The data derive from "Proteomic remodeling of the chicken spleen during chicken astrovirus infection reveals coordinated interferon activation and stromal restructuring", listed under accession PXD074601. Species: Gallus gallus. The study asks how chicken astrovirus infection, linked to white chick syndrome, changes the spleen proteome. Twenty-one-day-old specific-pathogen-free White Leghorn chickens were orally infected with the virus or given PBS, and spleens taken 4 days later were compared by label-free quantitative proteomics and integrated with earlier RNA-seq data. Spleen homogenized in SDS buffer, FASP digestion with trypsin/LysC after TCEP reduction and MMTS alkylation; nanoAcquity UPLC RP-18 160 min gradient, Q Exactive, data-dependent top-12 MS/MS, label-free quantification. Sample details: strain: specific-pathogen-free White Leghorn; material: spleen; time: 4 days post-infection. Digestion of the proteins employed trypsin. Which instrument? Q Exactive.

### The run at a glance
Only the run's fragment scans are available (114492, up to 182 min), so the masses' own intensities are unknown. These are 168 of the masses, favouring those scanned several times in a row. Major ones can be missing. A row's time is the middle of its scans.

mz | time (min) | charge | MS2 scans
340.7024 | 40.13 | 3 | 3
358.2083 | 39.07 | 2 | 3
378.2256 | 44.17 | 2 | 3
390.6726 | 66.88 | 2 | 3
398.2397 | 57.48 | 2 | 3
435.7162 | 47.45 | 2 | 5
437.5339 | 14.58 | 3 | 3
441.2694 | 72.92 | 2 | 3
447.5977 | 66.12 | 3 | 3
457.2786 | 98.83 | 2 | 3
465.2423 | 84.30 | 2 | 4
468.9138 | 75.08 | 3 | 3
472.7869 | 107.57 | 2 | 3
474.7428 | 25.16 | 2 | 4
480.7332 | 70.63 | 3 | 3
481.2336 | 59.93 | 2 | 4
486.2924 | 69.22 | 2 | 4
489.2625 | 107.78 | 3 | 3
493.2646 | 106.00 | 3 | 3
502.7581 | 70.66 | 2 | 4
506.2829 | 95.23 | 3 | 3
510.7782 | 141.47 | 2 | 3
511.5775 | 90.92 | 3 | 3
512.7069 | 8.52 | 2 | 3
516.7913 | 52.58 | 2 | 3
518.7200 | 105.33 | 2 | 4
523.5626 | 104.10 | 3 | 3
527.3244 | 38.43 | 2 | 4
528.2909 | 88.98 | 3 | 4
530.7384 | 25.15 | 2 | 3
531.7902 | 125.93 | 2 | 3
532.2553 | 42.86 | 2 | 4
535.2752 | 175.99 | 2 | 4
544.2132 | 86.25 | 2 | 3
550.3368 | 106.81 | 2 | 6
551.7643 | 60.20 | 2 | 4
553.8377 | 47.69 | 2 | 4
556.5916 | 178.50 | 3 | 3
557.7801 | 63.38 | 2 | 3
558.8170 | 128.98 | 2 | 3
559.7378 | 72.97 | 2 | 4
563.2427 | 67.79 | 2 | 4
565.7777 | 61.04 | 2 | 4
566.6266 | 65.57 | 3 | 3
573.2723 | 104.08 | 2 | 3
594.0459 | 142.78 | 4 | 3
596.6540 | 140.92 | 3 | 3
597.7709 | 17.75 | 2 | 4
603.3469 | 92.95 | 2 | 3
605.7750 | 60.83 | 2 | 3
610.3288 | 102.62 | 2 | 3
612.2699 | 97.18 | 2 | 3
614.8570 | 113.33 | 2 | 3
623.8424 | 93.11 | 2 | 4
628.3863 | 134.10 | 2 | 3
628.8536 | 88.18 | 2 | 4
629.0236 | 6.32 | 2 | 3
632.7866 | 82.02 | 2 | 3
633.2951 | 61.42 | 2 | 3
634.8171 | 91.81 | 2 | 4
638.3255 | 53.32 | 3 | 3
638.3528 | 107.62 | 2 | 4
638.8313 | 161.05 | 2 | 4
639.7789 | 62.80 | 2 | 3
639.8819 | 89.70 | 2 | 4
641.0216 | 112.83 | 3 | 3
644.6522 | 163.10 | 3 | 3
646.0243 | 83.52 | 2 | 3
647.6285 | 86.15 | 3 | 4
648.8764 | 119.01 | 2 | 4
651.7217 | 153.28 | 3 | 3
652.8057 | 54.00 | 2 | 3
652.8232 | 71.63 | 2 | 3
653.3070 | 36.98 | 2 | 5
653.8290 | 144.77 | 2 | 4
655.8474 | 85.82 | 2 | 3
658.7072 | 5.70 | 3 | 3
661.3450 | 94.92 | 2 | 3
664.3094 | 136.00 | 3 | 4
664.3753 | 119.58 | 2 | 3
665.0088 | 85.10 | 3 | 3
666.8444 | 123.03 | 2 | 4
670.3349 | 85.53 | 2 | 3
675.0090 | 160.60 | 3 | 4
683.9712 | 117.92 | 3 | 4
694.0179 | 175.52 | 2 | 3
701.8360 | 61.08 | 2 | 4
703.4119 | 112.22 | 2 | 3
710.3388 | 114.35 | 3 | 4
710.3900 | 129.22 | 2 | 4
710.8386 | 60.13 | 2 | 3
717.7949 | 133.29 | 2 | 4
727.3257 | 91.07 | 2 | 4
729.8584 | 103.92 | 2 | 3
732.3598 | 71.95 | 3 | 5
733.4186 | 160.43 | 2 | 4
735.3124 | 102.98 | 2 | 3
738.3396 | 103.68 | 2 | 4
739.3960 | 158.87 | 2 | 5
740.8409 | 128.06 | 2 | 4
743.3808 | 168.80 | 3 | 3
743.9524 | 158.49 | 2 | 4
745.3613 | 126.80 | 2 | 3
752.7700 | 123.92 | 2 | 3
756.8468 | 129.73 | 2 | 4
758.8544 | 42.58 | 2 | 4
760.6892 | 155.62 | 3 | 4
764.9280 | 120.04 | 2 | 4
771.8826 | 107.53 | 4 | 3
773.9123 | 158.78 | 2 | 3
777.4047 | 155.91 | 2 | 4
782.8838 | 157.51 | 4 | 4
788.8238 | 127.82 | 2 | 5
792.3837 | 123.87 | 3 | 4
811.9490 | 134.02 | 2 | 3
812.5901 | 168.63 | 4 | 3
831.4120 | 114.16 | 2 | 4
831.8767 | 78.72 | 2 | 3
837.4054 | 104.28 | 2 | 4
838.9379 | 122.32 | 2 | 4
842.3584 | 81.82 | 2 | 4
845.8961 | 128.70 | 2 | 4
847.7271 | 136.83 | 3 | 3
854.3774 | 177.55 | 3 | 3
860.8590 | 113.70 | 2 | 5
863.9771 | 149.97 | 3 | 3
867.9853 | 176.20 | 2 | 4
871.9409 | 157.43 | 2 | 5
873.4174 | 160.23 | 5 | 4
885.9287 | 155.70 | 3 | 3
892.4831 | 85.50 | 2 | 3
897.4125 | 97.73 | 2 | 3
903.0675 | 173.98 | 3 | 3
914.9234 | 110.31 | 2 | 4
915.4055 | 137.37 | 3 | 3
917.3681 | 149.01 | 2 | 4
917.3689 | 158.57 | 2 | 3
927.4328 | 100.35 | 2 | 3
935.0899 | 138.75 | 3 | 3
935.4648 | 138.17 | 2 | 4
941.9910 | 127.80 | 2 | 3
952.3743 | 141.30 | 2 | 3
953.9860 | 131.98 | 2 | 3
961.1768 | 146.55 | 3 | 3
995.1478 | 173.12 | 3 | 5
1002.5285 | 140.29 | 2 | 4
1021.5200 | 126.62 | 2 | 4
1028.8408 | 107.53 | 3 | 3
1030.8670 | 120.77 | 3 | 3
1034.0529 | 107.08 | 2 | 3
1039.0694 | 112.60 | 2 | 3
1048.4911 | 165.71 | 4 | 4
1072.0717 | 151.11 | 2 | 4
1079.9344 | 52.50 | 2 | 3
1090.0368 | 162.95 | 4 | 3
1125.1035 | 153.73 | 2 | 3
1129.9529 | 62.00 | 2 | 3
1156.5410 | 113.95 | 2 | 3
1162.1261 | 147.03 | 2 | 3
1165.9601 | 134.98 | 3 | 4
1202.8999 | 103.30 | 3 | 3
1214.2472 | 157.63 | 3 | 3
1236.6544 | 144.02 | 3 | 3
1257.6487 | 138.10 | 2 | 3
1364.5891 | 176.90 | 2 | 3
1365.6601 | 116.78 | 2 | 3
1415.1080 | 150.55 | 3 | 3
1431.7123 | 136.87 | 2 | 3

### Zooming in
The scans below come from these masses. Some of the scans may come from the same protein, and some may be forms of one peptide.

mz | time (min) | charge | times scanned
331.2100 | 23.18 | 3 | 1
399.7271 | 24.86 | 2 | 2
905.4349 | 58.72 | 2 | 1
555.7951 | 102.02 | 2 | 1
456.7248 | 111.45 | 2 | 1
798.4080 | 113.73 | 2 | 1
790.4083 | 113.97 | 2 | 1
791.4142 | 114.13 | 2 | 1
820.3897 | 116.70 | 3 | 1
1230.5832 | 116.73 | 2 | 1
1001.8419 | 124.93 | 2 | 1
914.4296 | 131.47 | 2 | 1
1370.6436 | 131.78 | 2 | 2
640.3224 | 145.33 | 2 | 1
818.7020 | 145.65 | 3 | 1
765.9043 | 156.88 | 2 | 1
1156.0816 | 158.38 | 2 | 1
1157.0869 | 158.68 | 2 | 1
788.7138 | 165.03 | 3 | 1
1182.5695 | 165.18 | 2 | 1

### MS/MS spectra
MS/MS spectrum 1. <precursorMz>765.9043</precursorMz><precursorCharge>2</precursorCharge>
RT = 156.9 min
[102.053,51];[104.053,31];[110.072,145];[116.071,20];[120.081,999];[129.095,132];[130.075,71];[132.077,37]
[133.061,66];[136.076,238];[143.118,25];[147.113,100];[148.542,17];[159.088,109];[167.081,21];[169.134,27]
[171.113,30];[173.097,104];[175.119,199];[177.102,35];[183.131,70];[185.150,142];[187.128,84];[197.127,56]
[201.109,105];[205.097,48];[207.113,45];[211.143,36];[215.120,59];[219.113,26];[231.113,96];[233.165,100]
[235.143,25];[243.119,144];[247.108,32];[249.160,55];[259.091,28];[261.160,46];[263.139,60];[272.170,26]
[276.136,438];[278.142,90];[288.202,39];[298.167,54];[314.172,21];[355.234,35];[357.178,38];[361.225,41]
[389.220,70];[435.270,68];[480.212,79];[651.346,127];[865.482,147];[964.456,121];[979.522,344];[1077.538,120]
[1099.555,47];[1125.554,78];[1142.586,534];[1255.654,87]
Proposed peptide: GAFLYNTLTDFIR, firm, 99%
Source protein: a variant or close relative of threonine--tRNA ligase (RCJMB04_4k14, Q5ZLW1)
Peaks accounted for:
[102.053,51] "unknown";[104.053,31] "unknown";[110.072,145] "unknown";[116.071,20] "unknown";[120.081,999] "immonium F";[129.095,132] "unknown";[130.075,71] "unknown";[132.077,37] "unknown"
[133.061,66] "unknown";[136.076,238] "immonium Y";[143.118,25] "unknown";[147.113,100] "unknown";[148.542,17] "unknown";[159.088,109] "unknown";[167.081,21] "unknown";[169.134,27] "unknown"
[171.113,30] "unknown";[173.097,104] "unknown";[175.119,199] "y1";[177.102,35] "unknown";[183.131,70] "unknown";[185.150,142] "unknown";[187.128,84] "unknown";[197.127,56] "unknown"
[201.109,105] "unknown";[205.097,48] "unknown";[207.113,45] "unknown";[211.143,36] "unknown";[215.120,59] "unknown";[219.113,26] "int. AF";[231.113,96] "unknown";[233.165,100] "int. FL-CO"
[235.143,25] "unknown";[243.119,144] "unknown";[247.108,32] "unknown";[249.160,55] "unknown";[259.091,28] "unknown";[261.160,46] "int. FL";[263.139,60] "unknown";[272.170,26] "unknown"
[276.136,438] "b3";[278.142,90] "unknown";[288.202,39] "y2";[298.167,54] "unknown";[314.172,21] "unknown";[355.234,35] "unknown";[357.178,38] "unknown";[361.225,41] "a4"
[389.220,70] "b4";[435.270,68] "y3";[480.212,79] "unknown";[651.346,127] "y5";[865.482,147] "y7";[964.456,121] "unknown";[979.522,344] "y8";[1077.538,120] "unknown"
[1099.555,47] "unknown";[1125.554,78] "y9-NH3";[1142.586,534] "y9";[1255.654,87] "y10"

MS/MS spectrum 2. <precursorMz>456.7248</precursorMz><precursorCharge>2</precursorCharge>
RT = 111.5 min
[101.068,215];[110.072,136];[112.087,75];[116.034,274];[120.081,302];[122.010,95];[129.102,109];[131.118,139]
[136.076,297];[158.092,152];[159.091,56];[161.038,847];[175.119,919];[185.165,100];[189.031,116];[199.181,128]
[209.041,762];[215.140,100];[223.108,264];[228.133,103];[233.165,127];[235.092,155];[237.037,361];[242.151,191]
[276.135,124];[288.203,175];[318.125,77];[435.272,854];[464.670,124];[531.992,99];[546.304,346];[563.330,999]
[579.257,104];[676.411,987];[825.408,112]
Proposed peptide: SC[+45.9877]LQFLR, firm, 99%
Source protein: threonine--tRNA ligase (RCJMB04_4k14, Q5ZLW1)
Peaks accounted for:
[101.068,215] "unknown";[110.072,136] "unknown";[112.087,75] "immonium R-NH3";[116.034,274] "unknown";[120.081,302] "immonium F";[122.010,95] "unknown";[129.102,109] "unknown";[131.118,139] "unknown"
[136.076,297] "unknown";[158.092,152] "y1-NH3";[159.091,56] "unknown";[161.038,847] "unknown";[175.119,919] "y1";[185.165,100] "unknown";[189.031,116] "unknown";[199.181,128] "unknown"
[209.041,762] "a2";[215.140,100] "unknown";[223.108,264] "unknown";[228.133,103] "unknown";[233.165,127] "unknown";[235.092,155] "unknown";[237.037,361] "b2";[242.151,191] "int. LQ"
[276.135,124] "int. QF";[288.203,175] "y2";[318.125,77] "unknown";[435.272,854] "y3";[464.670,124] "unknown";[531.992,99] "unknown";[546.304,346] "y4-NH3";[563.330,999] "y4"
[579.257,104] "unknown";[676.411,987] "y5";[825.408,112] "y6"

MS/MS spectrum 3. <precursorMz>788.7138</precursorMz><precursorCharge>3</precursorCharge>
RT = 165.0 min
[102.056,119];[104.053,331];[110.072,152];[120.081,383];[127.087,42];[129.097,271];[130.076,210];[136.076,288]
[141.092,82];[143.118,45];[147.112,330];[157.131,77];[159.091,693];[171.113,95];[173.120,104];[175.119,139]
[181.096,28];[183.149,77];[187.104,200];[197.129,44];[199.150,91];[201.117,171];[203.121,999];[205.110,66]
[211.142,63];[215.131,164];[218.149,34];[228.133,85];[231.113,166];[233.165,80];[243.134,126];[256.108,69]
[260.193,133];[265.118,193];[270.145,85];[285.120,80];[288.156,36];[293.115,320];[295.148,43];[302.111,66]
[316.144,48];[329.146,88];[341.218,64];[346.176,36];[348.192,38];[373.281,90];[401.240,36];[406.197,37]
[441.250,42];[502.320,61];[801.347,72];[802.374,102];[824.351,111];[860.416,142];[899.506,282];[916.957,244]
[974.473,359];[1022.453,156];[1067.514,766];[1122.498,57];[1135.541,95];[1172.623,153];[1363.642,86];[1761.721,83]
Proposed peptide: MVWDLDRPLEEDC[+45.9877]TLELLK, good, 90%
Source protein: threonine--tRNA ligase (RCJMB04_4k14, Q5ZLW1)
Peaks accounted for:
[102.056,119] "immonium E";[104.053,331] "immonium M";[110.072,152] "unknown";[120.081,383] "unknown";[127.087,42] "unknown";[129.097,271] "unknown";[130.076,210] "unknown";[136.076,288] "unknown"
[141.092,82] "unknown";[143.118,45] "unknown";[147.112,330] "y1";[157.131,77] "unknown";[159.091,693] "immonium W";[171.113,95] "unknown";[173.120,104] "unknown";[175.119,139] "unknown"
[181.096,28] "unknown";[183.149,77] "int. PL-CO";[187.104,200] "unknown";[197.129,44] "unknown";[199.150,91] "unknown";[201.117,171] "unknown";[203.121,999] "a2";[205.110,66] "unknown"
[211.142,63] "int. PL";[215.131,164] "unknown";[218.149,34] "unknown";[228.133,85] "unknown";[231.113,166] "b2";[233.165,80] "unknown";[243.134,126] "int. LE";[256.108,69] "unknown"
[260.193,133] "y2";[265.118,193] "unknown";[270.145,85] "unknown";[285.120,80] "unknown";[288.156,36] "unknown";[293.115,320] "unknown";[295.148,43] "unknown";[302.111,66] "int. WD"
[316.144,48] "unknown";[329.146,88] "unknown";[341.218,64] "unknown";[346.176,36] "unknown";[348.192,38] "unknown";[373.281,90] "y3";[401.240,36] "unknown";[406.197,37] "unknown"
[441.250,42] "unknown";[502.320,61] "y4";[801.347,72] "unknown";[802.374,102] "unknown";[824.351,111] "unknown";[860.416,142] "y14(2+)";[899.506,282] "unknown";[916.957,244] "y15(2+)"
[974.473,359] "y16(2+)";[1022.453,156] "unknown";[1067.514,766] "y17(2+)";[1122.498,57] "unknown";[1135.541,95] "unknown";[1172.623,153] "unknown";[1363.642,86] "unknown";[1761.721,83] "unknown"

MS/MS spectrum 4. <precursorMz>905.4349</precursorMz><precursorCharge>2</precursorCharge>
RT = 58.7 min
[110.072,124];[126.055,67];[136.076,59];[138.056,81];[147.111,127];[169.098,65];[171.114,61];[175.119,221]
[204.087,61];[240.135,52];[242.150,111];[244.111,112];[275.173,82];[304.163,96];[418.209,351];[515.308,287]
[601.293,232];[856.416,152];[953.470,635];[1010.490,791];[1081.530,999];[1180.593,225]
Proposed peptide: GLTDDQVAGPPSAPAEER, firm, 99%
Source protein: Trafficking from ER to golgi regulator (TFG, A0A8V0XJ09)
Peaks accounted for:
[110.072,124] "unknown";[126.055,67] "unknown";[136.076,59] "unknown";[138.056,81] "unknown";[147.111,127] "unknown";[169.098,65] "int. AP";[171.114,61] "b2";[175.119,221] "y1"
[204.087,61] "unknown";[240.135,52] "int. APA";[242.150,111] "unknown";[244.111,112] "unknown";[275.173,82] "unknown";[304.163,96] "y2";[418.209,351] "unknown";[515.308,287] "unknown"
[601.293,232] "y5";[856.416,152] "y8";[953.470,635] "y9";[1010.490,791] "y10";[1081.530,999] "y11";[1180.593,225] "y12"

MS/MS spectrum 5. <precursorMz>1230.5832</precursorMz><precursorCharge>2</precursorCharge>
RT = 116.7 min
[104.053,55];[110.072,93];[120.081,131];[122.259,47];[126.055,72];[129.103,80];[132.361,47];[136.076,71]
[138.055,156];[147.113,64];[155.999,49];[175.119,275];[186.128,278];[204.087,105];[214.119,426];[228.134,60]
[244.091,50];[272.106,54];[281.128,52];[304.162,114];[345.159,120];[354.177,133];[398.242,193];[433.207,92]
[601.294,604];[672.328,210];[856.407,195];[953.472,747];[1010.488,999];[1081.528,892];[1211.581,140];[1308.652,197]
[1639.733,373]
Proposed peptide: NVMSAFGLTDDQVAGPPSAPAEER picked at isotope +1, firm, 99%
Source protein: Trafficking from ER to golgi regulator (TFG, A0A8V0XJ09)
Peaks accounted for:
[104.053,55] "immonium M";[110.072,93] "unknown";[120.081,131] "immonium F";[122.259,47] "unknown";[126.055,72] "unknown";[129.103,80] "unknown";[132.361,47] "unknown";[136.076,71] "unknown"
[138.055,156] "unknown";[147.113,64] "unknown";[155.999,49] "unknown";[175.119,275] "y1";[186.128,278] "unknown";[204.087,105] "unknown";[214.119,426] "b2";[228.134,60] "int. QV"
[244.091,50] "int. DQ";[272.106,54] "unknown";[281.128,52] "unknown";[304.162,114] "y2";[345.159,120] "b3";[354.177,133] "unknown";[398.242,193] "unknown";[433.207,92] "y3"
[601.294,604] "y5";[672.328,210] "y6";[856.407,195] "y8";[953.472,747] "y9";[1010.488,999] "y10";[1081.528,892] "y11";[1211.581,140] "unknown";[1308.652,197] "y13"
[1639.733,373] "unknown"

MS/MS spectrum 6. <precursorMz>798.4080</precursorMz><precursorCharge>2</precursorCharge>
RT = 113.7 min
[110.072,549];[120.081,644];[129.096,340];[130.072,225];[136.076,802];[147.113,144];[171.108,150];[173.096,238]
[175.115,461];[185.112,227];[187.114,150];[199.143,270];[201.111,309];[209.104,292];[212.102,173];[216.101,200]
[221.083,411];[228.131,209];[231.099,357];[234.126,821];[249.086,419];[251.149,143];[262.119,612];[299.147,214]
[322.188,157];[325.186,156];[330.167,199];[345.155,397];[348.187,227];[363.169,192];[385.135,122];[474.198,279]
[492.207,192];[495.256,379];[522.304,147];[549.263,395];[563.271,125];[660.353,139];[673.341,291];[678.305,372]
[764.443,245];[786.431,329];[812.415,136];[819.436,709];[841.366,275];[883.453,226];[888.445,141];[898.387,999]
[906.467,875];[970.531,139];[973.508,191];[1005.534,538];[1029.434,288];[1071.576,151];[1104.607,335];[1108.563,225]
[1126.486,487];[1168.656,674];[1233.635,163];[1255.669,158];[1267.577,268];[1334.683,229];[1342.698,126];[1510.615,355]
Proposed peptide: NFTEVVSPNIFNSK, firm, 99%
Source protein: a variant or close relative of threonine--tRNA ligase (RCJMB04_4k14, Q5ZLW1)
Peaks accounted for:
[110.072,549] "unknown";[120.081,644] "immonium F";[129.096,340] "unknown";[130.072,225] "unknown";[136.076,802] "unknown";[147.113,144] "y1";[171.108,150] "unknown";[173.096,238] "unknown"
[175.115,461] "unknown";[185.112,227] "unknown";[187.114,150] "unknown";[199.143,270] "unknown";[201.111,309] "unknown";[209.104,292] "unknown";[212.102,173] "unknown";[216.101,200] "unknown"
[221.083,411] "unknown";[228.131,209] "unknown";[231.099,357] "unknown";[234.126,821] "a2";[249.086,419] "unknown";[251.149,143] "unknown";[262.119,612] "b2";[299.147,214] "unknown"
[322.188,157] "unknown";[325.186,156] "int. PNI";[330.167,199] "int. TEV";[345.155,397] "b3-H2O";[348.187,227] "y3";[363.169,192] "b3";[385.135,122] "unknown";[474.198,279] "b4-H2O"
[492.207,192] "b4";[495.256,379] "y4";[522.304,147] "unknown";[549.263,395] "unknown";[563.271,125] "unknown";[660.353,139] "unknown";[673.341,291] "unknown";[678.305,372] "unknown"
[764.443,245] "unknown";[786.431,329] "unknown";[812.415,136] "unknown";[819.436,709] "y7";[841.366,275] "unknown";[883.453,226] "unknown";[888.445,141] "y8-H2O";[898.387,999] "unknown"
[906.467,875] "y8";[970.531,139] "unknown";[973.508,191] "unknown";[1005.534,538] "y9";[1029.434,288] "unknown";[1071.576,151] "unknown";[1104.607,335] "y10";[1108.563,225] "unknown"
[1126.486,487] "unknown";[1168.656,674] "unknown";[1233.635,163] "y11";[1255.669,158] "unknown";[1267.577,268] "unknown";[1334.683,229] "y12";[1342.698,126] "unknown";[1510.615,355] "unknown"
Further peaks fit a co-eluting peptide: VC[+45.9877]ISILHAPGDDPMGYESSAER, charge 3, m/z 798.35; its peaks: 549.263 -> y5, 678.305 -> y6, 812.415 -> b7, 841.366 -> y7, 883.453 -> b8, 898.387 -> y8, 1029.434 -> y9, 1126.486 -> y10, 1267.577 -> b12, 1510.615 -> y14

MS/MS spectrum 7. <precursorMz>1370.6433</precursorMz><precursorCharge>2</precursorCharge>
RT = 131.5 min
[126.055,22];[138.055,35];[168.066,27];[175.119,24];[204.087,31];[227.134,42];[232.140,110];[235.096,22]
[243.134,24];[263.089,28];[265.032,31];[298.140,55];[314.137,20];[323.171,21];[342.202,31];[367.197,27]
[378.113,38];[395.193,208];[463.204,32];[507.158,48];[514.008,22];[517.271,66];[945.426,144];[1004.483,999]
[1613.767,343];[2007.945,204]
Proposed peptide: LLDC[+45.9877]LEPPAEPGVSTNLPESDAVDGR, good, 90%
Source protein: Trafficking from ER to golgi regulator (TFG, A0A8V0XJ09)
Peaks accounted for:
[126.055,22] "unknown";[138.055,35] "unknown";[168.066,27] "unknown";[175.119,24] "y1";[204.087,31] "unknown";[227.134,42] "unknown";[232.140,110] "y2";[235.096,22] "unknown"
[243.134,24] "int. LE";[263.089,28] "int. C[+45.9877]L";[265.032,31] "int. DC[+45.9877]";[298.140,55] "int. PAE";[314.137,20] "int. PES";[323.171,21] "unknown";[342.202,31] "b3";[367.197,27] "unknown"
[378.113,38] "int. LDC[+45.9877]";[395.193,208] "int. EPPA";[463.204,32] "unknown";[507.158,48] "int. DC[+45.9877]LE";[514.008,22] "unknown";[517.271,66] "y5";[945.426,144] "y9";[1004.483,999] "y20(2+)"
[1613.767,343] "y16";[2007.945,204] "y20"

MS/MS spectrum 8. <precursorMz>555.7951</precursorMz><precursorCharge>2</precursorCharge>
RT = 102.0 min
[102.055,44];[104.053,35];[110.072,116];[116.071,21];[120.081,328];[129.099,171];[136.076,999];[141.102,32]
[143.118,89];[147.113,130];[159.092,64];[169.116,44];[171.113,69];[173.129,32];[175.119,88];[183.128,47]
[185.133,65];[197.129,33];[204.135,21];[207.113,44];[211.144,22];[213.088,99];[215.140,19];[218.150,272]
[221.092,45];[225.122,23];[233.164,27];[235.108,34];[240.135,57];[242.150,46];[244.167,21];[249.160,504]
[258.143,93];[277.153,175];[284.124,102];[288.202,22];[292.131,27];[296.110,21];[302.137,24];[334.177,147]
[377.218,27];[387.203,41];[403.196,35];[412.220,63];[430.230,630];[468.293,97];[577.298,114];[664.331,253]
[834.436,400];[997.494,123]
Proposed peptide: IYGISFPDAK, firm, 99%
Source protein: threonine--tRNA ligase (RCJMB04_4k14, Q5ZLW1)
Peaks accounted for:
[102.055,44] "unknown";[104.053,35] "unknown";[110.072,116] "unknown";[116.071,21] "unknown";[120.081,328] "immonium F";[129.099,171] "unknown";[136.076,999] "immonium Y";[141.102,32] "unknown"
[143.118,89] "int. GI-CO";[147.113,130] "y1";[159.092,64] "unknown";[169.116,44] "unknown";[171.113,69] "int. GI";[173.129,32] "unknown";[175.119,88] "unknown";[183.128,47] "unknown"
[185.133,65] "unknown";[197.129,33] "unknown";[204.135,21] "unknown";[207.113,44] "int. SF-CO";[211.144,22] "unknown";[213.088,99] "int. PD";[215.140,19] "unknown";[218.150,272] "y2"
[221.092,45] "int. YG";[225.122,23] "unknown";[233.164,27] "unknown";[235.108,34] "int. SF";[240.135,57] "int. GIS-H2O";[242.150,46] "unknown";[244.167,21] "unknown";[249.160,504] "a2"
[258.143,93] "int. GIS";[277.153,175] "b2";[284.124,102] "int. PDA";[288.202,22] "unknown";[292.131,27] "unknown";[296.110,21] "unknown";[302.137,24] "unknown";[334.177,147] "b3"
[377.218,27] "unknown";[387.203,41] "unknown";[403.196,35] "unknown";[412.220,63] "y4-H2O";[430.230,630] "y4";[468.293,97] "unknown";[577.298,114] "y5";[664.331,253] "y6"
[834.436,400] "y8";[997.494,123] "y9"

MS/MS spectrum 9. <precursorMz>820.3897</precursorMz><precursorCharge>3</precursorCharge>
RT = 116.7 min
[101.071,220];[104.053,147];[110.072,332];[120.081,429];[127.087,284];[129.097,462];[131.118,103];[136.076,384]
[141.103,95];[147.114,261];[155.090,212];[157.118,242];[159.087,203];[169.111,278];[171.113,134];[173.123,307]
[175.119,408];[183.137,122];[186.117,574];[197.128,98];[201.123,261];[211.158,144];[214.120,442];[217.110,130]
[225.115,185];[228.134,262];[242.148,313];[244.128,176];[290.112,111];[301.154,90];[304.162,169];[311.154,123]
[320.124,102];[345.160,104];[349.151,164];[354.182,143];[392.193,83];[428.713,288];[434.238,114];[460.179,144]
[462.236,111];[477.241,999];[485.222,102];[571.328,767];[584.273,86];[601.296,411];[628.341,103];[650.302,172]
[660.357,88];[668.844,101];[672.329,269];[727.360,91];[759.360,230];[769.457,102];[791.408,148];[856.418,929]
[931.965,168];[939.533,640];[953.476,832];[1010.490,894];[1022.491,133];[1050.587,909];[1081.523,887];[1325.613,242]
Against scan 4, this peptide measures about 649.29 Da heavier. Recurring here: scan 4's y1, y2, y5, y8, y9, y10 and y11.
Proposed peptide: NVMSAFGLTDDQVAGPPSAPAEER, firm, 99%
Source protein: Trafficking from ER to golgi regulator (TFG, A0A8V0XJ09)
Peaks accounted for:
[101.071,220] "immonium Q";[104.053,147] "immonium M";[110.072,332] "unknown";[120.081,429] "immonium F";[127.087,284] "unknown";[129.097,462] "unknown";[131.118,103] "unknown";[136.076,384] "unknown"
[141.103,95] "unknown";[147.114,261] "unknown";[155.090,212] "unknown";[157.118,242] "unknown";[159.087,203] "unknown";[169.111,278] "unknown";[171.113,134] "int. GL";[173.123,307] "unknown"
[175.119,408] "y1";[183.137,122] "unknown";[186.117,574] "unknown";[197.128,98] "unknown";[201.123,261] "unknown";[211.158,144] "unknown";[214.120,442] "b2";[217.110,130] "y3(2+)"
[225.115,185] "unknown";[228.134,262] "int. QV";[242.148,313] "unknown";[244.128,176] "unknown";[290.112,111] "unknown";[301.154,90] "y5(2+)";[304.162,169] "y2";[311.154,123] "unknown"
[320.124,102] "unknown";[345.160,104] "b3";[349.151,164] "unknown";[354.182,143] "unknown";[392.193,83] "unknown";[428.713,288] "y8(2+)";[434.238,114] "unknown";[460.179,144] "unknown"
[462.236,111] "unknown";[477.241,999] "y9(2+)";[485.222,102] "b5-H2O";[571.328,767] "unknown";[584.273,86] "y5-NH3";[601.296,411] "y5";[628.341,103] "unknown";[650.302,172] "b6"
[660.357,88] "unknown";[668.844,101] "unknown";[672.329,269] "y6";[727.360,91] "unknown";[759.360,230] "y7";[769.457,102] "unknown";[791.408,148] "unknown";[856.418,929] "y8"
[931.965,168] "unknown";[939.533,640] "unknown";[953.476,832] "y9";[1010.490,894] "y10";[1022.491,133] "unknown";[1050.587,909] "unknown";[1081.523,887] "y11";[1325.613,242] "unknown"

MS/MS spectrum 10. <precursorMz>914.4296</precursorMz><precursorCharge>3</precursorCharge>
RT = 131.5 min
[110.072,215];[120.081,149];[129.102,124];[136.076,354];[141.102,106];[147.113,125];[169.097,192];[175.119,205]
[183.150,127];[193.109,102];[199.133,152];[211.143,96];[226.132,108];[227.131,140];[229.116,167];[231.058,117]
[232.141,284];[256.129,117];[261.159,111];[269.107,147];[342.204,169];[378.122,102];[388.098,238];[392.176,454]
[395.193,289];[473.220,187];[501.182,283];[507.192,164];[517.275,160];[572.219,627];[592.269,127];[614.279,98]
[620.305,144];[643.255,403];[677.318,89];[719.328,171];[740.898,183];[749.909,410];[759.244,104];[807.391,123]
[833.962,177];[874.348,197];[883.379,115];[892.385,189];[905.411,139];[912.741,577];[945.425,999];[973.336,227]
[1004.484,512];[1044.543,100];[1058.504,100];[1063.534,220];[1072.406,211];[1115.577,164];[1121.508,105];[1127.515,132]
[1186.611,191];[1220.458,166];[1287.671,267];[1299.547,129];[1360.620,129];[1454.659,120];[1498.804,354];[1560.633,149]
Proposed peptide: LLDC[+45.9877]LEPPAEPGVSTNLPESDAVDGR picked at isotope +1, good, 90%
Source protein: Trafficking from ER to golgi regulator (TFG, A0A8V0XJ09)
Peaks accounted for:
[110.072,215] "unknown";[120.081,149] "unknown";[129.102,124] "unknown";[136.076,354] "unknown";[141.102,106] "unknown";[147.113,125] "unknown";[169.097,192] "unknown";[175.119,205] "y1"
[183.150,127] "unknown";[193.109,102] "unknown";[199.133,152] "unknown";[211.143,96] "unknown";[226.132,108] "unknown";[227.131,140] "unknown";[229.116,167] "unknown";[231.058,117] "unknown"
[232.141,284] "y2";[256.129,117] "unknown";[261.159,111] "unknown";[269.107,147] "unknown";[342.204,169] "b3";[378.122,102] "unknown";[388.098,238] "unknown";[392.176,454] "unknown"
[395.193,289] "int. EPPA";[473.220,187] "y9(2+)";[501.182,283] "unknown";[507.192,164] "unknown";[517.275,160] "y5";[572.219,627] "unknown";[592.269,127] "unknown";[614.279,98] "y6-H2O"
[620.305,144] "unknown";[643.255,403] "unknown";[677.318,89] "unknown";[719.328,171] "y7";[740.898,183] "unknown";[749.909,410] "unknown";[759.244,104] "unknown";[807.391,123] "y16(2+)"
[833.962,177] "unknown";[874.348,197] "unknown";[883.379,115] "unknown";[892.385,189] "unknown";[905.411,139] "unknown";[912.741,577] "unknown";[945.425,999] "y9";[973.336,227] "unknown"
[1004.484,512] "y20(2+)";[1044.543,100] "unknown";[1058.504,100] "y10";[1063.534,220] "unknown";[1072.406,211] "unknown";[1115.577,164] "unknown";[1121.508,105] "unknown";[1127.515,132] "b10"
[1186.611,191] "unknown";[1220.458,166] "unknown";[1287.671,267] "unknown";[1299.547,129] "unknown";[1360.620,129] "y13";[1454.659,120] "unknown";[1498.804,354] "unknown";[1560.633,149] "unknown"

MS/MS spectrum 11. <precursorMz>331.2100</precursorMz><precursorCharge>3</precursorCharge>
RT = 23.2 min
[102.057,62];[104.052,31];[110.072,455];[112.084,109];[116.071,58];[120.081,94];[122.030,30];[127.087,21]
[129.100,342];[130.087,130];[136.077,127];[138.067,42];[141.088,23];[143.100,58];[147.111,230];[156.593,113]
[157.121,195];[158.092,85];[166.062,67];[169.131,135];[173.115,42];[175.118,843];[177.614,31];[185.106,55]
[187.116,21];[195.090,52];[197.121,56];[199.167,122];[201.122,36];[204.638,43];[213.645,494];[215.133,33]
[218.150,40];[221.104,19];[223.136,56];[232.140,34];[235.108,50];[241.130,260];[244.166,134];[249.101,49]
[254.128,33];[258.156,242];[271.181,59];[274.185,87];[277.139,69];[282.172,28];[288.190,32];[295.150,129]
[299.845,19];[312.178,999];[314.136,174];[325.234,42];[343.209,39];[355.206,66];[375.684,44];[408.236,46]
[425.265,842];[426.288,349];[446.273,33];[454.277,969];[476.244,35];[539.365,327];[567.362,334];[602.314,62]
Proposed peptide: TRPVIIHR, firm, 99%
Source protein: threonine--tRNA ligase (RCJMB04_4k14, Q5ZLW1)
Peaks accounted for:
[102.057,62] "unknown";[104.052,31] "unknown";[110.072,455] "immonium H";[112.084,109] "unknown";[116.071,58] "unknown";[120.081,94] "unknown";[122.030,30] "unknown";[127.087,21] "unknown"
[129.100,342] "unknown";[130.087,130] "unknown";[136.077,127] "unknown";[138.067,42] "unknown";[141.088,23] "unknown";[143.100,58] "unknown";[147.111,230] "unknown";[156.593,113] "y2(2+)"
[157.121,195] "unknown";[158.092,85] "y1-NH3";[166.062,67] "unknown";[169.131,135] "unknown";[173.115,42] "unknown";[175.118,843] "y1";[177.614,31] "unknown";[185.106,55] "unknown"
[187.116,21] "unknown";[195.090,52] "unknown";[197.121,56] "unknown";[199.167,122] "unknown";[201.122,36] "unknown";[204.638,43] "unknown";[213.645,494] "unknown";[215.133,33] "unknown"
[218.150,40] "unknown";[221.104,19] "unknown";[223.136,56] "unknown";[232.140,34] "unknown";[235.108,50] "unknown";[241.130,260] "b2-NH3";[244.166,134] "unknown";[249.101,49] "unknown"
[254.128,33] "unknown";[258.156,242] "b2";[271.181,59] "unknown";[274.185,87] "unknown";[277.139,69] "unknown";[282.172,28] "unknown";[288.190,32] "unknown";[295.150,129] "y2-NH3"
[299.845,19] "unknown";[312.178,999] "y2";[314.136,174] "unknown";[325.234,42] "unknown";[343.209,39] "unknown";[355.206,66] "b3";[375.684,44] "unknown";[408.236,46] "y3-NH3"
[425.265,842] "y3";[426.288,349] "unknown";[446.273,33] "unknown";[454.277,969] "b4";[476.244,35] "unknown";[539.365,327] "a5";[567.362,334] "b5";[602.314,62] "unknown"

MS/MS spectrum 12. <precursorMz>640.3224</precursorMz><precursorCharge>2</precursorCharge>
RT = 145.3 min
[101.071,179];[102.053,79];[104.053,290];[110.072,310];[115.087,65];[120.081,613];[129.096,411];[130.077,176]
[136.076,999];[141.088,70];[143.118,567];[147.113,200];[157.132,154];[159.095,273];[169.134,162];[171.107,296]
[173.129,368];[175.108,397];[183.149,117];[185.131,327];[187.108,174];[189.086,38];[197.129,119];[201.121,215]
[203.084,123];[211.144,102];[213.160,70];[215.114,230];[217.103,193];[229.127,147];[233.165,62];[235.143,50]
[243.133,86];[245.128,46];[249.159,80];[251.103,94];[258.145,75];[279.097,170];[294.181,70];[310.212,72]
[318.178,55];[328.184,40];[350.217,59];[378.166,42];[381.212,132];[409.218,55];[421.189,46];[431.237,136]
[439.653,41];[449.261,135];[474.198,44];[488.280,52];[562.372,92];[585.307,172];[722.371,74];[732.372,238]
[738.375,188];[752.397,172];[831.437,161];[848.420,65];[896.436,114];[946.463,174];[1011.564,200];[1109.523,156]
Proposed peptide: AVYDVFGFSFK, firm, 99%
Source protein: threonine--tRNA ligase (RCJMB04_4k14, Q5ZLW1)
Peaks accounted for:
[101.071,179] "unknown";[102.053,79] "unknown";[104.053,290] "unknown";[110.072,310] "unknown";[115.087,65] "unknown";[120.081,613] "immonium F";[129.096,411] "unknown";[130.077,176] "unknown"
[136.076,999] "immonium Y";[141.088,70] "unknown";[143.118,567] "a2";[147.113,200] "y1";[157.132,154] "unknown";[159.095,273] "unknown";[169.134,162] "unknown";[171.107,296] "unknown"
[173.129,368] "unknown";[175.108,397] "unknown";[183.149,117] "unknown";[185.131,327] "unknown";[187.108,174] "unknown";[189.086,38] "unknown";[197.129,119] "unknown";[201.121,215] "unknown"
[203.084,123] "unknown";[211.144,102] "unknown";[213.160,70] "unknown";[215.114,230] "unknown";[217.103,193] "unknown";[229.127,147] "unknown";[233.165,62] "unknown";[235.143,50] "unknown"
[243.133,86] "unknown";[245.128,46] "unknown";[249.159,80] "unknown";[251.103,94] "unknown";[258.145,75] "unknown";[279.097,170] "unknown";[294.181,70] "y2";[310.212,72] "unknown"
[318.178,55] "unknown";[328.184,40] "unknown";[350.217,59] "unknown";[378.166,42] "int. VYD";[381.212,132] "y3";[409.218,55] "unknown";[421.189,46] "unknown";[431.237,136] "unknown"
[439.653,41] "unknown";[449.261,135] "unknown";[474.198,44] "unknown";[488.280,52] "unknown";[562.372,92] "unknown";[585.307,172] "y5";[722.371,74] "unknown";[732.372,238] "y6"
[738.375,188] "unknown";[752.397,172] "unknown";[831.437,161] "y7";[848.420,65] "unknown";[896.436,114] "unknown";[946.463,174] "y8";[1011.564,200] "unknown";[1109.523,156] "y9"

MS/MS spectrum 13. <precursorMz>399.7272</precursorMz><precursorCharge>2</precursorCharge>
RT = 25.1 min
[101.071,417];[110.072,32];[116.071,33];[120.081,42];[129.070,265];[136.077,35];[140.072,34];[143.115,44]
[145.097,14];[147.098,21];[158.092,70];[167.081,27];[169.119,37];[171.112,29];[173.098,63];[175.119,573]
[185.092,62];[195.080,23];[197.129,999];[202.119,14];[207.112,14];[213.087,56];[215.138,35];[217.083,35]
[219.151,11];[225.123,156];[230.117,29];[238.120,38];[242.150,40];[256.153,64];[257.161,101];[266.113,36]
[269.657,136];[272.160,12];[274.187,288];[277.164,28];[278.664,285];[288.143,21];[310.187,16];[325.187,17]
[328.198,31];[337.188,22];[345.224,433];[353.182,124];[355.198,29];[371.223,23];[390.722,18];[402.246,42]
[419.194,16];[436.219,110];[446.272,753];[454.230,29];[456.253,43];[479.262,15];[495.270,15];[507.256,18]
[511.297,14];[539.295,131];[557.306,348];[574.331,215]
Proposed peptide: [-17.0265]-QLQTAVR, fair, 65%; else [-17.0265]-QLQATVR, speculative, 10%
Fragments explained for the leading candidate:
[101.071,417] "immonium Q";[110.072,32] "unknown";[116.071,33] "unknown";[120.081,42] "unknown";[129.070,265] "unknown";[136.077,35] "unknown";[140.072,34] "unknown";[143.115,44] "unknown"
[145.097,14] "unknown";[147.098,21] "unknown";[158.092,70] "y1-NH3";[167.081,27] "unknown";[169.119,37] "unknown";[171.112,29] "int. AV";[173.098,63] "unknown";[175.119,573] "y1"
[185.092,62] "unknown";[195.080,23] "unknown";[197.129,999] "a2";[202.119,14] "unknown";[207.112,14] "b2-H2O";[213.087,56] "unknown";[215.138,35] "unknown";[217.083,35] "unknown"
[219.151,11] "unknown";[225.123,156] "b2";[230.117,29] "unknown";[238.120,38] "unknown";[242.150,40] "int. LQ";[256.153,64] "unknown";[257.161,101] "y2-NH3";[266.113,36] "unknown"
[269.657,136] "unknown";[272.160,12] "int. TAV";[274.187,288] "y2";[277.164,28] "unknown";[278.664,285] "y5-H2O(2+)";[288.143,21] "unknown";[310.187,16] "unknown";[325.187,17] "a3"
[328.198,31] "y3-NH3";[337.188,22] "unknown";[345.224,433] "y3";[353.182,124] "b3";[355.198,29] "unknown";[371.223,23] "unknown";[390.722,18] "precursor-H2O(2+)";[402.246,42] "unknown"
[419.194,16] "unknown";[436.219,110] "b4-H2O";[446.272,753] "y4";[454.230,29] "b4";[456.253,43] "unknown";[479.262,15] "unknown";[495.270,15] "unknown";[507.256,18] "b5-H2O"
[511.297,14] "unknown";[539.295,131] "unknown";[557.306,348] "y5-NH3";[574.331,215] "y5"

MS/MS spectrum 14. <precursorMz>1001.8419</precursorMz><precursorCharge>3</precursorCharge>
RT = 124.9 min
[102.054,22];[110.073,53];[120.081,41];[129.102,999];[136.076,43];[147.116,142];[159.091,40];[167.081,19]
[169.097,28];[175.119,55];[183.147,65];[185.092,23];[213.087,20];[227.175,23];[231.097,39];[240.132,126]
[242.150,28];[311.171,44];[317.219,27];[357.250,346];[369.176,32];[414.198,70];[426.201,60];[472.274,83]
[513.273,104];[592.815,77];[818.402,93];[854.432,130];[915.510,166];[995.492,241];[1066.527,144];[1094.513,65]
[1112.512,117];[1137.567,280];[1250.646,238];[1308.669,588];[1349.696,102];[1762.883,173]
Proposed peptide: EEKPAAADSNVKPSTQVIAASMSAFDPLK picked at isotope +1, good, 90%
Source protein: Trafficking from ER to golgi regulator (TFG, A0A8V0XJ09)
Peaks accounted for:
[102.054,22] "a1";[110.073,53] "unknown";[120.081,41] "immonium F";[129.102,999] "y1-H2O";[136.076,43] "unknown";[147.116,142] "unknown";[159.091,40] "unknown";[167.081,19] "unknown"
[169.097,28] "int. PA";[175.119,55] "unknown";[183.147,65] "unknown";[185.092,23] "b3-H2O(2+)";[213.087,20] "int. DP";[227.175,23] "unknown";[231.097,39] "a2";[240.132,126] "unknown"
[242.150,28] "unknown";[311.171,44] "int. PAAA";[317.219,27] "unknown";[357.250,346] "y3";[369.176,32] "b3-H2O";[414.198,70] "int. PSTQ";[426.201,60] "int. PAAAD";[472.274,83] "y4"
[513.273,104] "unknown";[592.815,77] "unknown";[818.402,93] "b16-H2O(2+)";[854.432,130] "unknown";[915.510,166] "unknown";[995.492,241] "y9";[1066.527,144] "y10";[1094.513,65] "b11-H2O"
[1112.512,117] "b11";[1137.567,280] "y11";[1250.646,238] "y12";[1308.669,588] "y26(2+)";[1349.696,102] "y13";[1762.883,173] "y17"

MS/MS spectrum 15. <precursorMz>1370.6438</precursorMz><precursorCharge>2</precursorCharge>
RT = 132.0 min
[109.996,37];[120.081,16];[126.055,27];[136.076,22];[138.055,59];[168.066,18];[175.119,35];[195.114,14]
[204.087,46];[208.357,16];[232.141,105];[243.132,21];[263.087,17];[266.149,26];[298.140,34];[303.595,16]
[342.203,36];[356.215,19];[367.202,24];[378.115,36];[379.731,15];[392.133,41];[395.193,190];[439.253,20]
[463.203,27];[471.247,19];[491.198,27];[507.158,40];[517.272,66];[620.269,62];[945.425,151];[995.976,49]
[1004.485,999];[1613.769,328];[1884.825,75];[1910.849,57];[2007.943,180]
The same precursor as scan 7. Shared peaks include that scan's b3, y1, y2, y5, y9, y16, y20 and y20(2+).
Proposed peptide: LLDC[+45.9877]LEPPAEPGVSTNLPESDAVDGR, good, 90%
Source protein: Trafficking from ER to golgi regulator (TFG, A0A8V0XJ09)
Peaks accounted for:
[109.996,37] "unknown";[120.081,16] "unknown";[126.055,27] "unknown";[136.076,22] "unknown";[138.055,59] "unknown";[168.066,18] "unknown";[175.119,35] "y1";[195.114,14] "int. PP"
[204.087,46] "unknown";[208.357,16] "unknown";[232.141,105] "y2";[243.132,21] "int. LE";[263.087,17] "int. C[+45.9877]L";[266.149,26] "int. PPA";[298.140,34] "int. PAE";[303.595,16] "unknown"
[342.203,36] "b3";[356.215,19] "unknown";[367.202,24] "unknown";[378.115,36] "int. LDC[+45.9877]";[379.731,15] "unknown";[392.133,41] "int. C[+45.9877]LE";[395.193,190] "int. EPPA";[439.253,20] "unknown"
[463.203,27] "a4";[471.247,19] "unknown";[491.198,27] "b4";[507.158,40] "int. DC[+45.9877]LE";[517.272,66] "y5";[620.269,62] "unknown";[945.425,151] "y9";[995.976,49] "y20-NH3(2+)"
[1004.485,999] "y20(2+)";[1613.769,328] "y16";[1884.825,75] "unknown";[1910.849,57] "unknown";[2007.943,180] "y20"

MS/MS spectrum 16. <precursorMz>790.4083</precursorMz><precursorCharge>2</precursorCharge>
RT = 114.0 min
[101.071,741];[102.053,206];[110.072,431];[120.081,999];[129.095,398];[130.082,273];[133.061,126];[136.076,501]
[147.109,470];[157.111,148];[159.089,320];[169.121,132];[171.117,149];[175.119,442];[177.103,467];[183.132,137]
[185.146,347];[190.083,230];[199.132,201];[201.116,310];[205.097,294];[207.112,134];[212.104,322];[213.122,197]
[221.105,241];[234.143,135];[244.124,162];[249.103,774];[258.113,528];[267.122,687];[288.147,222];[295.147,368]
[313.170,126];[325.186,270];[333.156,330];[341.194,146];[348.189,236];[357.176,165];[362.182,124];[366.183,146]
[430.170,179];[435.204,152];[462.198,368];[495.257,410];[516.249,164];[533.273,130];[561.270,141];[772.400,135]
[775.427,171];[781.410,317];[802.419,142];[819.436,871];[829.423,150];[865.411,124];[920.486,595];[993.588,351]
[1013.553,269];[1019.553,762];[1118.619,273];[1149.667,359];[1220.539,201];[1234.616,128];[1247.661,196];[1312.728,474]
Proposed peptide: GFQEVVTPNIFNSK, firm, 99%
Source protein: threonine--tRNA ligase (RCJMB04_4k14, Q5ZLW1)
Peaks accounted for:
[101.071,741] "immonium Q";[102.053,206] "unknown";[110.072,431] "unknown";[120.081,999] "immonium F";[129.095,398] "unknown";[130.082,273] "unknown";[133.061,126] "unknown";[136.076,501] "unknown"
[147.109,470] "unknown";[157.111,148] "unknown";[159.089,320] "unknown";[169.121,132] "unknown";[171.117,149] "unknown";[175.119,442] "unknown";[177.103,467] "a2";[183.132,137] "unknown"
[185.146,347] "unknown";[190.083,230] "unknown";[199.132,201] "unknown";[201.116,310] "unknown";[205.097,294] "b2";[207.112,134] "unknown";[212.104,322] "unknown";[213.122,197] "unknown"
[221.105,241] "unknown";[234.143,135] "y2";[244.124,162] "unknown";[249.103,774] "unknown";[258.113,528] "unknown";[267.122,687] "unknown";[288.147,222] "unknown";[295.147,368] "unknown"
[313.170,126] "unknown";[325.186,270] "int. PNI";[333.156,330] "b3";[341.194,146] "unknown";[348.189,236] "y3";[357.176,165] "int. QEV";[362.182,124] "unknown";[366.183,146] "unknown"
[430.170,179] "unknown";[435.204,152] "unknown";[462.198,368] "b4";[495.257,410] "y4";[516.249,164] "unknown";[533.273,130] "a5";[561.270,141] "b5";[772.400,135] "unknown"
[775.427,171] "unknown";[781.410,317] "precursor-H2O(2+)";[802.419,142] "unknown";[819.436,871] "y7";[829.423,150] "unknown";[865.411,124] "unknown";[920.486,595] "y8";[993.588,351] "unknown"
[1013.553,269] "unknown";[1019.553,762] "y9";[1118.619,273] "y10";[1149.667,359] "unknown";[1220.539,201] "unknown";[1234.616,128] "unknown";[1247.661,196] "y11";[1312.728,474] "unknown"

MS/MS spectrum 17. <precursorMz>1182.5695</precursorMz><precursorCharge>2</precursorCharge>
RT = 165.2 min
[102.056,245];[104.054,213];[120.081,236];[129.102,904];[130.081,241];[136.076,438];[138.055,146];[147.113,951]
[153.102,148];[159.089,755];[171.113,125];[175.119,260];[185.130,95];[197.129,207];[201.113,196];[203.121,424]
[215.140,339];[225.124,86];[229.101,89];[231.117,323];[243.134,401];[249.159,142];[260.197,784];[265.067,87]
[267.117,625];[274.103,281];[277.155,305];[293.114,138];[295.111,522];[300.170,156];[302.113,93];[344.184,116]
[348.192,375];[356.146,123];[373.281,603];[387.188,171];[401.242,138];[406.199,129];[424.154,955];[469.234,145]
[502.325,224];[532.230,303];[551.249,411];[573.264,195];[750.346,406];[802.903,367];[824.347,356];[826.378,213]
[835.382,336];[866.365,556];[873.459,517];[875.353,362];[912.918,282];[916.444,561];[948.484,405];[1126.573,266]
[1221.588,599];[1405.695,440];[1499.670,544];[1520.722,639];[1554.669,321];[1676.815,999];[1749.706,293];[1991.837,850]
The same neutral mass as scan 3, in a different charge state and at about the same time. Shared peaks include scan 3's b2, y1, y2, y3 and y4.
Proposed peptide: MVWDLDRPLEEDC[+45.9877]TLELLK, firm, 99%
Source protein: threonine--tRNA ligase (RCJMB04_4k14, Q5ZLW1)
Peaks accounted for:
[102.056,245] "immonium E";[104.054,213] "immonium M";[120.081,236] "unknown";[129.102,904] "y1-H2O";[130.081,241] "unknown";[136.076,438] "unknown";[138.055,146] "unknown";[147.113,951] "y1"
[153.102,148] "unknown";[159.089,755] "immonium W";[171.113,125] "unknown";[175.119,260] "unknown";[185.130,95] "unknown";[197.129,207] "unknown";[201.113,196] "unknown";[203.121,424] "a2"
[215.140,339] "unknown";[225.124,86] "unknown";[229.101,89] "unknown";[231.117,323] "b2";[243.134,401] "unknown";[249.159,142] "unknown";[260.197,784] "y2";[265.067,87] "unknown"
[267.117,625] "unknown";[274.103,281] "unknown";[277.155,305] "unknown";[293.114,138] "unknown";[295.111,522] "unknown";[300.170,156] "unknown";[302.113,93] "unknown";[344.184,116] "int. TLE"
[348.192,375] "unknown";[356.146,123] "unknown";[373.281,603] "y3";[387.188,171] "unknown";[401.242,138] "unknown";[406.199,129] "unknown";[424.154,955] "unknown";[469.234,145] "unknown"
[502.325,224] "y4";[532.230,303] "b4";[551.249,411] "unknown";[573.264,195] "unknown";[750.346,406] "b12(2+)";[802.903,367] "y13(2+)";[824.347,356] "unknown";[826.378,213] "unknown"
[835.382,336] "unknown";[866.365,556] "b14-H2O(2+)";[873.459,517] "unknown";[875.353,362] "b14(2+)";[912.918,282] "unknown";[916.444,561] "b7";[948.484,405] "unknown";[1126.573,266] "b9"
[1221.588,599] "unknown";[1405.695,440] "unknown";[1499.670,544] "b12";[1520.722,639] "unknown";[1554.669,321] "unknown";[1676.815,999] "unknown";[1749.706,293] "b14";[1991.837,850] "b16"

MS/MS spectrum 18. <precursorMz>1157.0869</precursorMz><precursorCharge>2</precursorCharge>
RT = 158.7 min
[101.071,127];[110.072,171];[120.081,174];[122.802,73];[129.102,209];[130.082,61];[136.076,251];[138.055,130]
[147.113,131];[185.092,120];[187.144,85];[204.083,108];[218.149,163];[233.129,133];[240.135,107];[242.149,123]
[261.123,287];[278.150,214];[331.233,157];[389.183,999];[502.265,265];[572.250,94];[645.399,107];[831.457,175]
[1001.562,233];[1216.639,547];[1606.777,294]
Proposed peptide: TTPYQIAC[+45.9877]GISQGLADNTVIAK picked at isotope +3, good, 90%
Source protein: threonine--tRNA ligase (RCJMB04_4k14, Q5ZLW1)
Peaks accounted for:
[101.071,127] "immonium Q";[110.072,171] "unknown";[120.081,174] "unknown";[122.802,73] "unknown";[129.102,209] "y1-H2O";[130.082,61] "unknown";[136.076,251] "immonium Y";[138.055,130] "unknown"
[147.113,131] "y1";[185.092,120] "b2-H2O";[187.144,85] "unknown";[204.083,108] "unknown";[218.149,163] "y2";[233.129,133] "unknown";[240.135,107] "unknown";[242.149,123] "int. GLA"
[261.123,287] "unknown";[278.150,214] "unknown";[331.233,157] "y3";[389.183,999] "int. PYQ";[502.265,265] "int. PYQI";[572.250,94] "unknown";[645.399,107] "y6";[831.457,175] "y8"
[1001.562,233] "y10";[1216.639,547] "y12";[1606.777,294] "y16"

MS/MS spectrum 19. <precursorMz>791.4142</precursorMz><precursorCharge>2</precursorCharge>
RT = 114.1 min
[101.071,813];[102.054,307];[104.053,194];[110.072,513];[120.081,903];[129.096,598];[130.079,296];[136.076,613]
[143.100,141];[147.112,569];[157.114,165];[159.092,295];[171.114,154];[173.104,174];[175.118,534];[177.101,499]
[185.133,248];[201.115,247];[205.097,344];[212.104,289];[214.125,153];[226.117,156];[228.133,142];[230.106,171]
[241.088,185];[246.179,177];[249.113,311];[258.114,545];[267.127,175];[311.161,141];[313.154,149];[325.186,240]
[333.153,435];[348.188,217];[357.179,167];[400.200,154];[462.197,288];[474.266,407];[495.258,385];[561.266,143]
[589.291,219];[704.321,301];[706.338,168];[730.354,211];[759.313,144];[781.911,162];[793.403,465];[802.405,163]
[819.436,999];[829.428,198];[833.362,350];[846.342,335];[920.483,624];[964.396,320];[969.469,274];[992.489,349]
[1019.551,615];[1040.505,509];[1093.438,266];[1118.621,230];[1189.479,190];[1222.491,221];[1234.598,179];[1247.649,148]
Proposed peptide: GFQEVVTPNIFNSK picked at isotope +2, firm, 99%
Source protein: threonine--tRNA ligase (RCJMB04_4k14, Q5ZLW1)
Peaks accounted for:
[101.071,813] "immonium Q";[102.054,307] "immonium E";[104.053,194] "unknown";[110.072,513] "unknown";[120.081,903] "immonium F";[129.096,598] "unknown";[130.079,296] "unknown";[136.076,613] "unknown"
[143.100,141] "unknown";[147.112,569] "y1";[157.114,165] "unknown";[159.092,295] "unknown";[171.114,154] "unknown";[173.104,174] "unknown";[175.118,534] "unknown";[177.101,499] "a2"
[185.133,248] "unknown";[201.115,247] "unknown";[205.097,344] "b2";[212.104,289] "unknown";[214.125,153] "unknown";[226.117,156] "unknown";[228.133,142] "unknown";[230.106,171] "unknown"
[241.088,185] "unknown";[246.179,177] "unknown";[249.113,311] "unknown";[258.114,545] "unknown";[267.127,175] "unknown";[311.161,141] "unknown";[313.154,149] "unknown";[325.186,240] "int. PNI"
[333.153,435] "b3";[348.188,217] "y3";[357.179,167] "int. QEV";[400.200,154] "unknown";[462.197,288] "b4";[474.266,407] "unknown";[495.258,385] "y4";[561.266,143] "b5"
[589.291,219] "unknown";[704.321,301] "unknown";[706.338,168] "unknown";[730.354,211] "unknown";[759.313,144] "unknown";[781.911,162] "unknown";[793.403,465] "unknown";[802.405,163] "y7-NH3"
[819.436,999] "y7";[829.428,198] "unknown";[833.362,350] "unknown";[846.342,335] "unknown";[920.483,624] "y8";[964.396,320] "unknown";[969.469,274] "unknown";[992.489,349] "unknown"
[1019.551,615] "y9";[1040.505,509] "unknown";[1093.438,266] "unknown";[1118.621,230] "y10";[1189.479,190] "unknown";[1222.491,221] "unknown";[1234.598,179] "unknown";[1247.649,148] "unknown"

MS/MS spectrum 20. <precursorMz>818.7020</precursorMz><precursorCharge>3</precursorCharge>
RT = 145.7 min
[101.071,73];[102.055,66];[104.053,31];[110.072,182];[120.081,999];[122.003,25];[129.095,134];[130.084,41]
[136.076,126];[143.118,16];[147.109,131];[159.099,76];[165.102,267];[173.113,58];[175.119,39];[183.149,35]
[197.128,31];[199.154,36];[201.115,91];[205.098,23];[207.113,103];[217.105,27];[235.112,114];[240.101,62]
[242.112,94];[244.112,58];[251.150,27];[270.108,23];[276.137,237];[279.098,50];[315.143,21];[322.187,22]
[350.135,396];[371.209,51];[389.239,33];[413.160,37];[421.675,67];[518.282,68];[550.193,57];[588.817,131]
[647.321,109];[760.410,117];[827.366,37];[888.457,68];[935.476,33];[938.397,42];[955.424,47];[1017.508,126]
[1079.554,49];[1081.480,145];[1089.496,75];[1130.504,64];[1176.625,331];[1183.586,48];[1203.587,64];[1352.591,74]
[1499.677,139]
Proposed peptide: FQQDDAHIFC[+45.9877]SVEQIEEEIK, firm, 99%
Source protein: threonine--tRNA ligase (RCJMB04_4k14, Q5ZLW1)
Peaks accounted for:
[101.071,73] "immonium Q";[102.055,66] "immonium E";[104.053,31] "unknown";[110.072,182] "immonium H";[120.081,999] "immonium F";[122.003,25] "unknown";[129.095,134] "unknown";[130.084,41] "y1-NH3"
[136.076,126] "unknown";[143.118,16] "unknown";[147.109,131] "unknown";[159.099,76] "unknown";[165.102,267] "unknown";[173.113,58] "unknown";[175.119,39] "unknown";[183.149,35] "unknown"
[197.128,31] "unknown";[199.154,36] "unknown";[201.115,91] "unknown";[205.098,23] "unknown";[207.113,103] "unknown";[217.105,27] "unknown";[235.112,114] "unknown";[240.101,62] "unknown"
[242.112,94] "unknown";[244.112,58] "unknown";[251.150,27] "int. HI";[270.108,23] "unknown";[276.137,237] "b2";[279.098,50] "unknown";[315.143,21] "unknown";[322.187,22] "int. AHI"
[350.135,396] "unknown";[371.209,51] "unknown";[389.239,33] "y3";[413.160,37] "b7-NH3(2+)";[421.675,67] "b7(2+)";[518.282,68] "y4";[550.193,57] "unknown";[588.817,131] "unknown"
[647.321,109] "y5";[760.410,117] "y6";[827.366,37] "unknown";[888.457,68] "y7";[935.476,33] "unknown";[938.397,42] "b8-NH3";[955.424,47] "b8";[1017.508,126] "y8"
[1079.554,49] "unknown";[1081.480,145] "y18-NH3(2+)";[1089.496,75] "unknown";[1130.504,64] "unknown";[1176.625,331] "unknown";[1183.586,48] "unknown";[1203.587,64] "y10";[1352.591,74] "y11"
[1499.677,139] "y12"

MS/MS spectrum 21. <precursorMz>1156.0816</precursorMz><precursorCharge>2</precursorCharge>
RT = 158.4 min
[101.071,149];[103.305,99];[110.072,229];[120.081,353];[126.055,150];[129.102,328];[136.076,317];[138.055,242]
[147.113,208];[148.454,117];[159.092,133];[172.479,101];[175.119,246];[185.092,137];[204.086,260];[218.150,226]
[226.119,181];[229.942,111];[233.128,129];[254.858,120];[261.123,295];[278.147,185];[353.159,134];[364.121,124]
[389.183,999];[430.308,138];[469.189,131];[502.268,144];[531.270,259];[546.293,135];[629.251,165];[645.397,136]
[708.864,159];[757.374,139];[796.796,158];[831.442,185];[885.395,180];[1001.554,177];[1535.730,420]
Proposed peptide: TTPYQIAC[+45.9877]GISQGLADNTVIAK picked at isotope +1, good, 90%
Source protein: threonine--tRNA ligase (RCJMB04_4k14, Q5ZLW1)
Peaks accounted for:
[101.071,149] "immonium Q";[103.305,99] "unknown";[110.072,229] "unknown";[120.081,353] "unknown";[126.055,150] "unknown";[129.102,328] "y1-H2O";[136.076,317] "immonium Y";[138.055,242] "unknown"
[147.113,208] "y1";[148.454,117] "unknown";[159.092,133] "unknown";[172.479,101] "unknown";[175.119,246] "unknown";[185.092,137] "b2-H2O";[204.086,260] "unknown";[218.150,226] "y2"
[226.119,181] "unknown";[229.942,111] "unknown";[233.128,129] "unknown";[254.858,120] "unknown";[261.123,295] "unknown";[278.147,185] "unknown";[353.159,134] "unknown";[364.121,124] "unknown"
[389.183,999] "int. PYQ";[430.308,138] "y4";[469.189,131] "unknown";[502.268,144] "int. PYQI";[531.270,259] "unknown";[546.293,135] "unknown";[629.251,165] "unknown";[645.397,136] "y6"
[708.864,159] "unknown";[757.374,139] "b7-H2O";[796.796,158] "unknown";[831.442,185] "y8";[885.395,180] "unknown";[1001.554,177] "y10";[1535.730,420] "y15"

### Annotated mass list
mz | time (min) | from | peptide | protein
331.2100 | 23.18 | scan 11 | TRPVIIHR | threonine--tRNA ligase (Q5ZLW1)
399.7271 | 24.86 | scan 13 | [-17.0265]-QLQTAVR (uncertain) | -
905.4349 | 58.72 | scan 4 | GLTDDQVAGPPSAPAEER | TFG
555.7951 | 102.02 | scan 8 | IYGISFPDAK | threonine--tRNA ligase (Q5ZLW1)
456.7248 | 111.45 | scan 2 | SC[+45.9877]LQFLR | threonine--tRNA ligase (Q5ZLW1)
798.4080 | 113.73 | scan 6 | NFTEVVSPNIFNSK | a variant or close relative of threonine--tRNA ligase (Q5ZLW1)
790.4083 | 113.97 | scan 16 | GFQEVVTPNIFNSK | threonine--tRNA ligase (Q5ZLW1)
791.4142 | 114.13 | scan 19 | GFQEVVTPNIFNSK picked at isotope +2 | threonine--tRNA ligase (Q5ZLW1)
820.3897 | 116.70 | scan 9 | NVMSAFGLTDDQVAGPPSAPAEER | TFG
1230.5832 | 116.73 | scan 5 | NVMSAFGLTDDQVAGPPSAPAEER picked at isotope +1 | TFG
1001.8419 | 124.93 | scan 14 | EEKPAAADSNVKPSTQVIAASMSAFDPLK picked at isotope +1 | TFG
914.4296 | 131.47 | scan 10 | LLDC[+45.9877]LEPPAEPGVSTNLPESDAVDGR picked at isotope +1 | TFG
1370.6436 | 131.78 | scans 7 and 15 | LLDC[+45.9877]LEPPAEPGVSTNLPESDAVDGR | TFG
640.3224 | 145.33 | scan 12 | AVYDVFGFSFK | threonine--tRNA ligase (Q5ZLW1)
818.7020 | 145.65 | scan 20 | FQQDDAHIFC[+45.9877]SVEQIEEEIK | threonine--tRNA ligase (Q5ZLW1)
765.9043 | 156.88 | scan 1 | GAFLYNTLTDFIR | a variant or close relative of threonine--tRNA ligase (Q5ZLW1)
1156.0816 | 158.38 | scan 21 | TTPYQIAC[+45.9877]GISQGLADNTVIAK picked at isotope +1 | threonine--tRNA ligase (Q5ZLW1)
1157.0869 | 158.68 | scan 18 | TTPYQIAC[+45.9877]GISQGLADNTVIAK picked at isotope +3 | threonine--tRNA ligase (Q5ZLW1)
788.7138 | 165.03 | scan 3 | MVWDLDRPLEEDC[+45.9877]TLELLK | threonine--tRNA ligase (Q5ZLW1)
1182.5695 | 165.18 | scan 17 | MVWDLDRPLEEDC[+45.9877]TLELLK | threonine--tRNA ligase (Q5ZLW1)

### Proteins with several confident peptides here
- Scans 1, 2, 3, 6, 8, 11, 12, 16, 17, 18, 19, 20 and 21: 10 peptides of threonine--tRNA ligase (RCJMB04_4k14, Q5ZLW1) or of its close relatives.
- Scans 4, 5, 7, 9, 10, 14 and 15: 4 peptides of Trafficking from ER to golgi regulator (TFG, A0A8V0XJ09). These scans cover residues 174-228 and 236-259 of its 445 residues.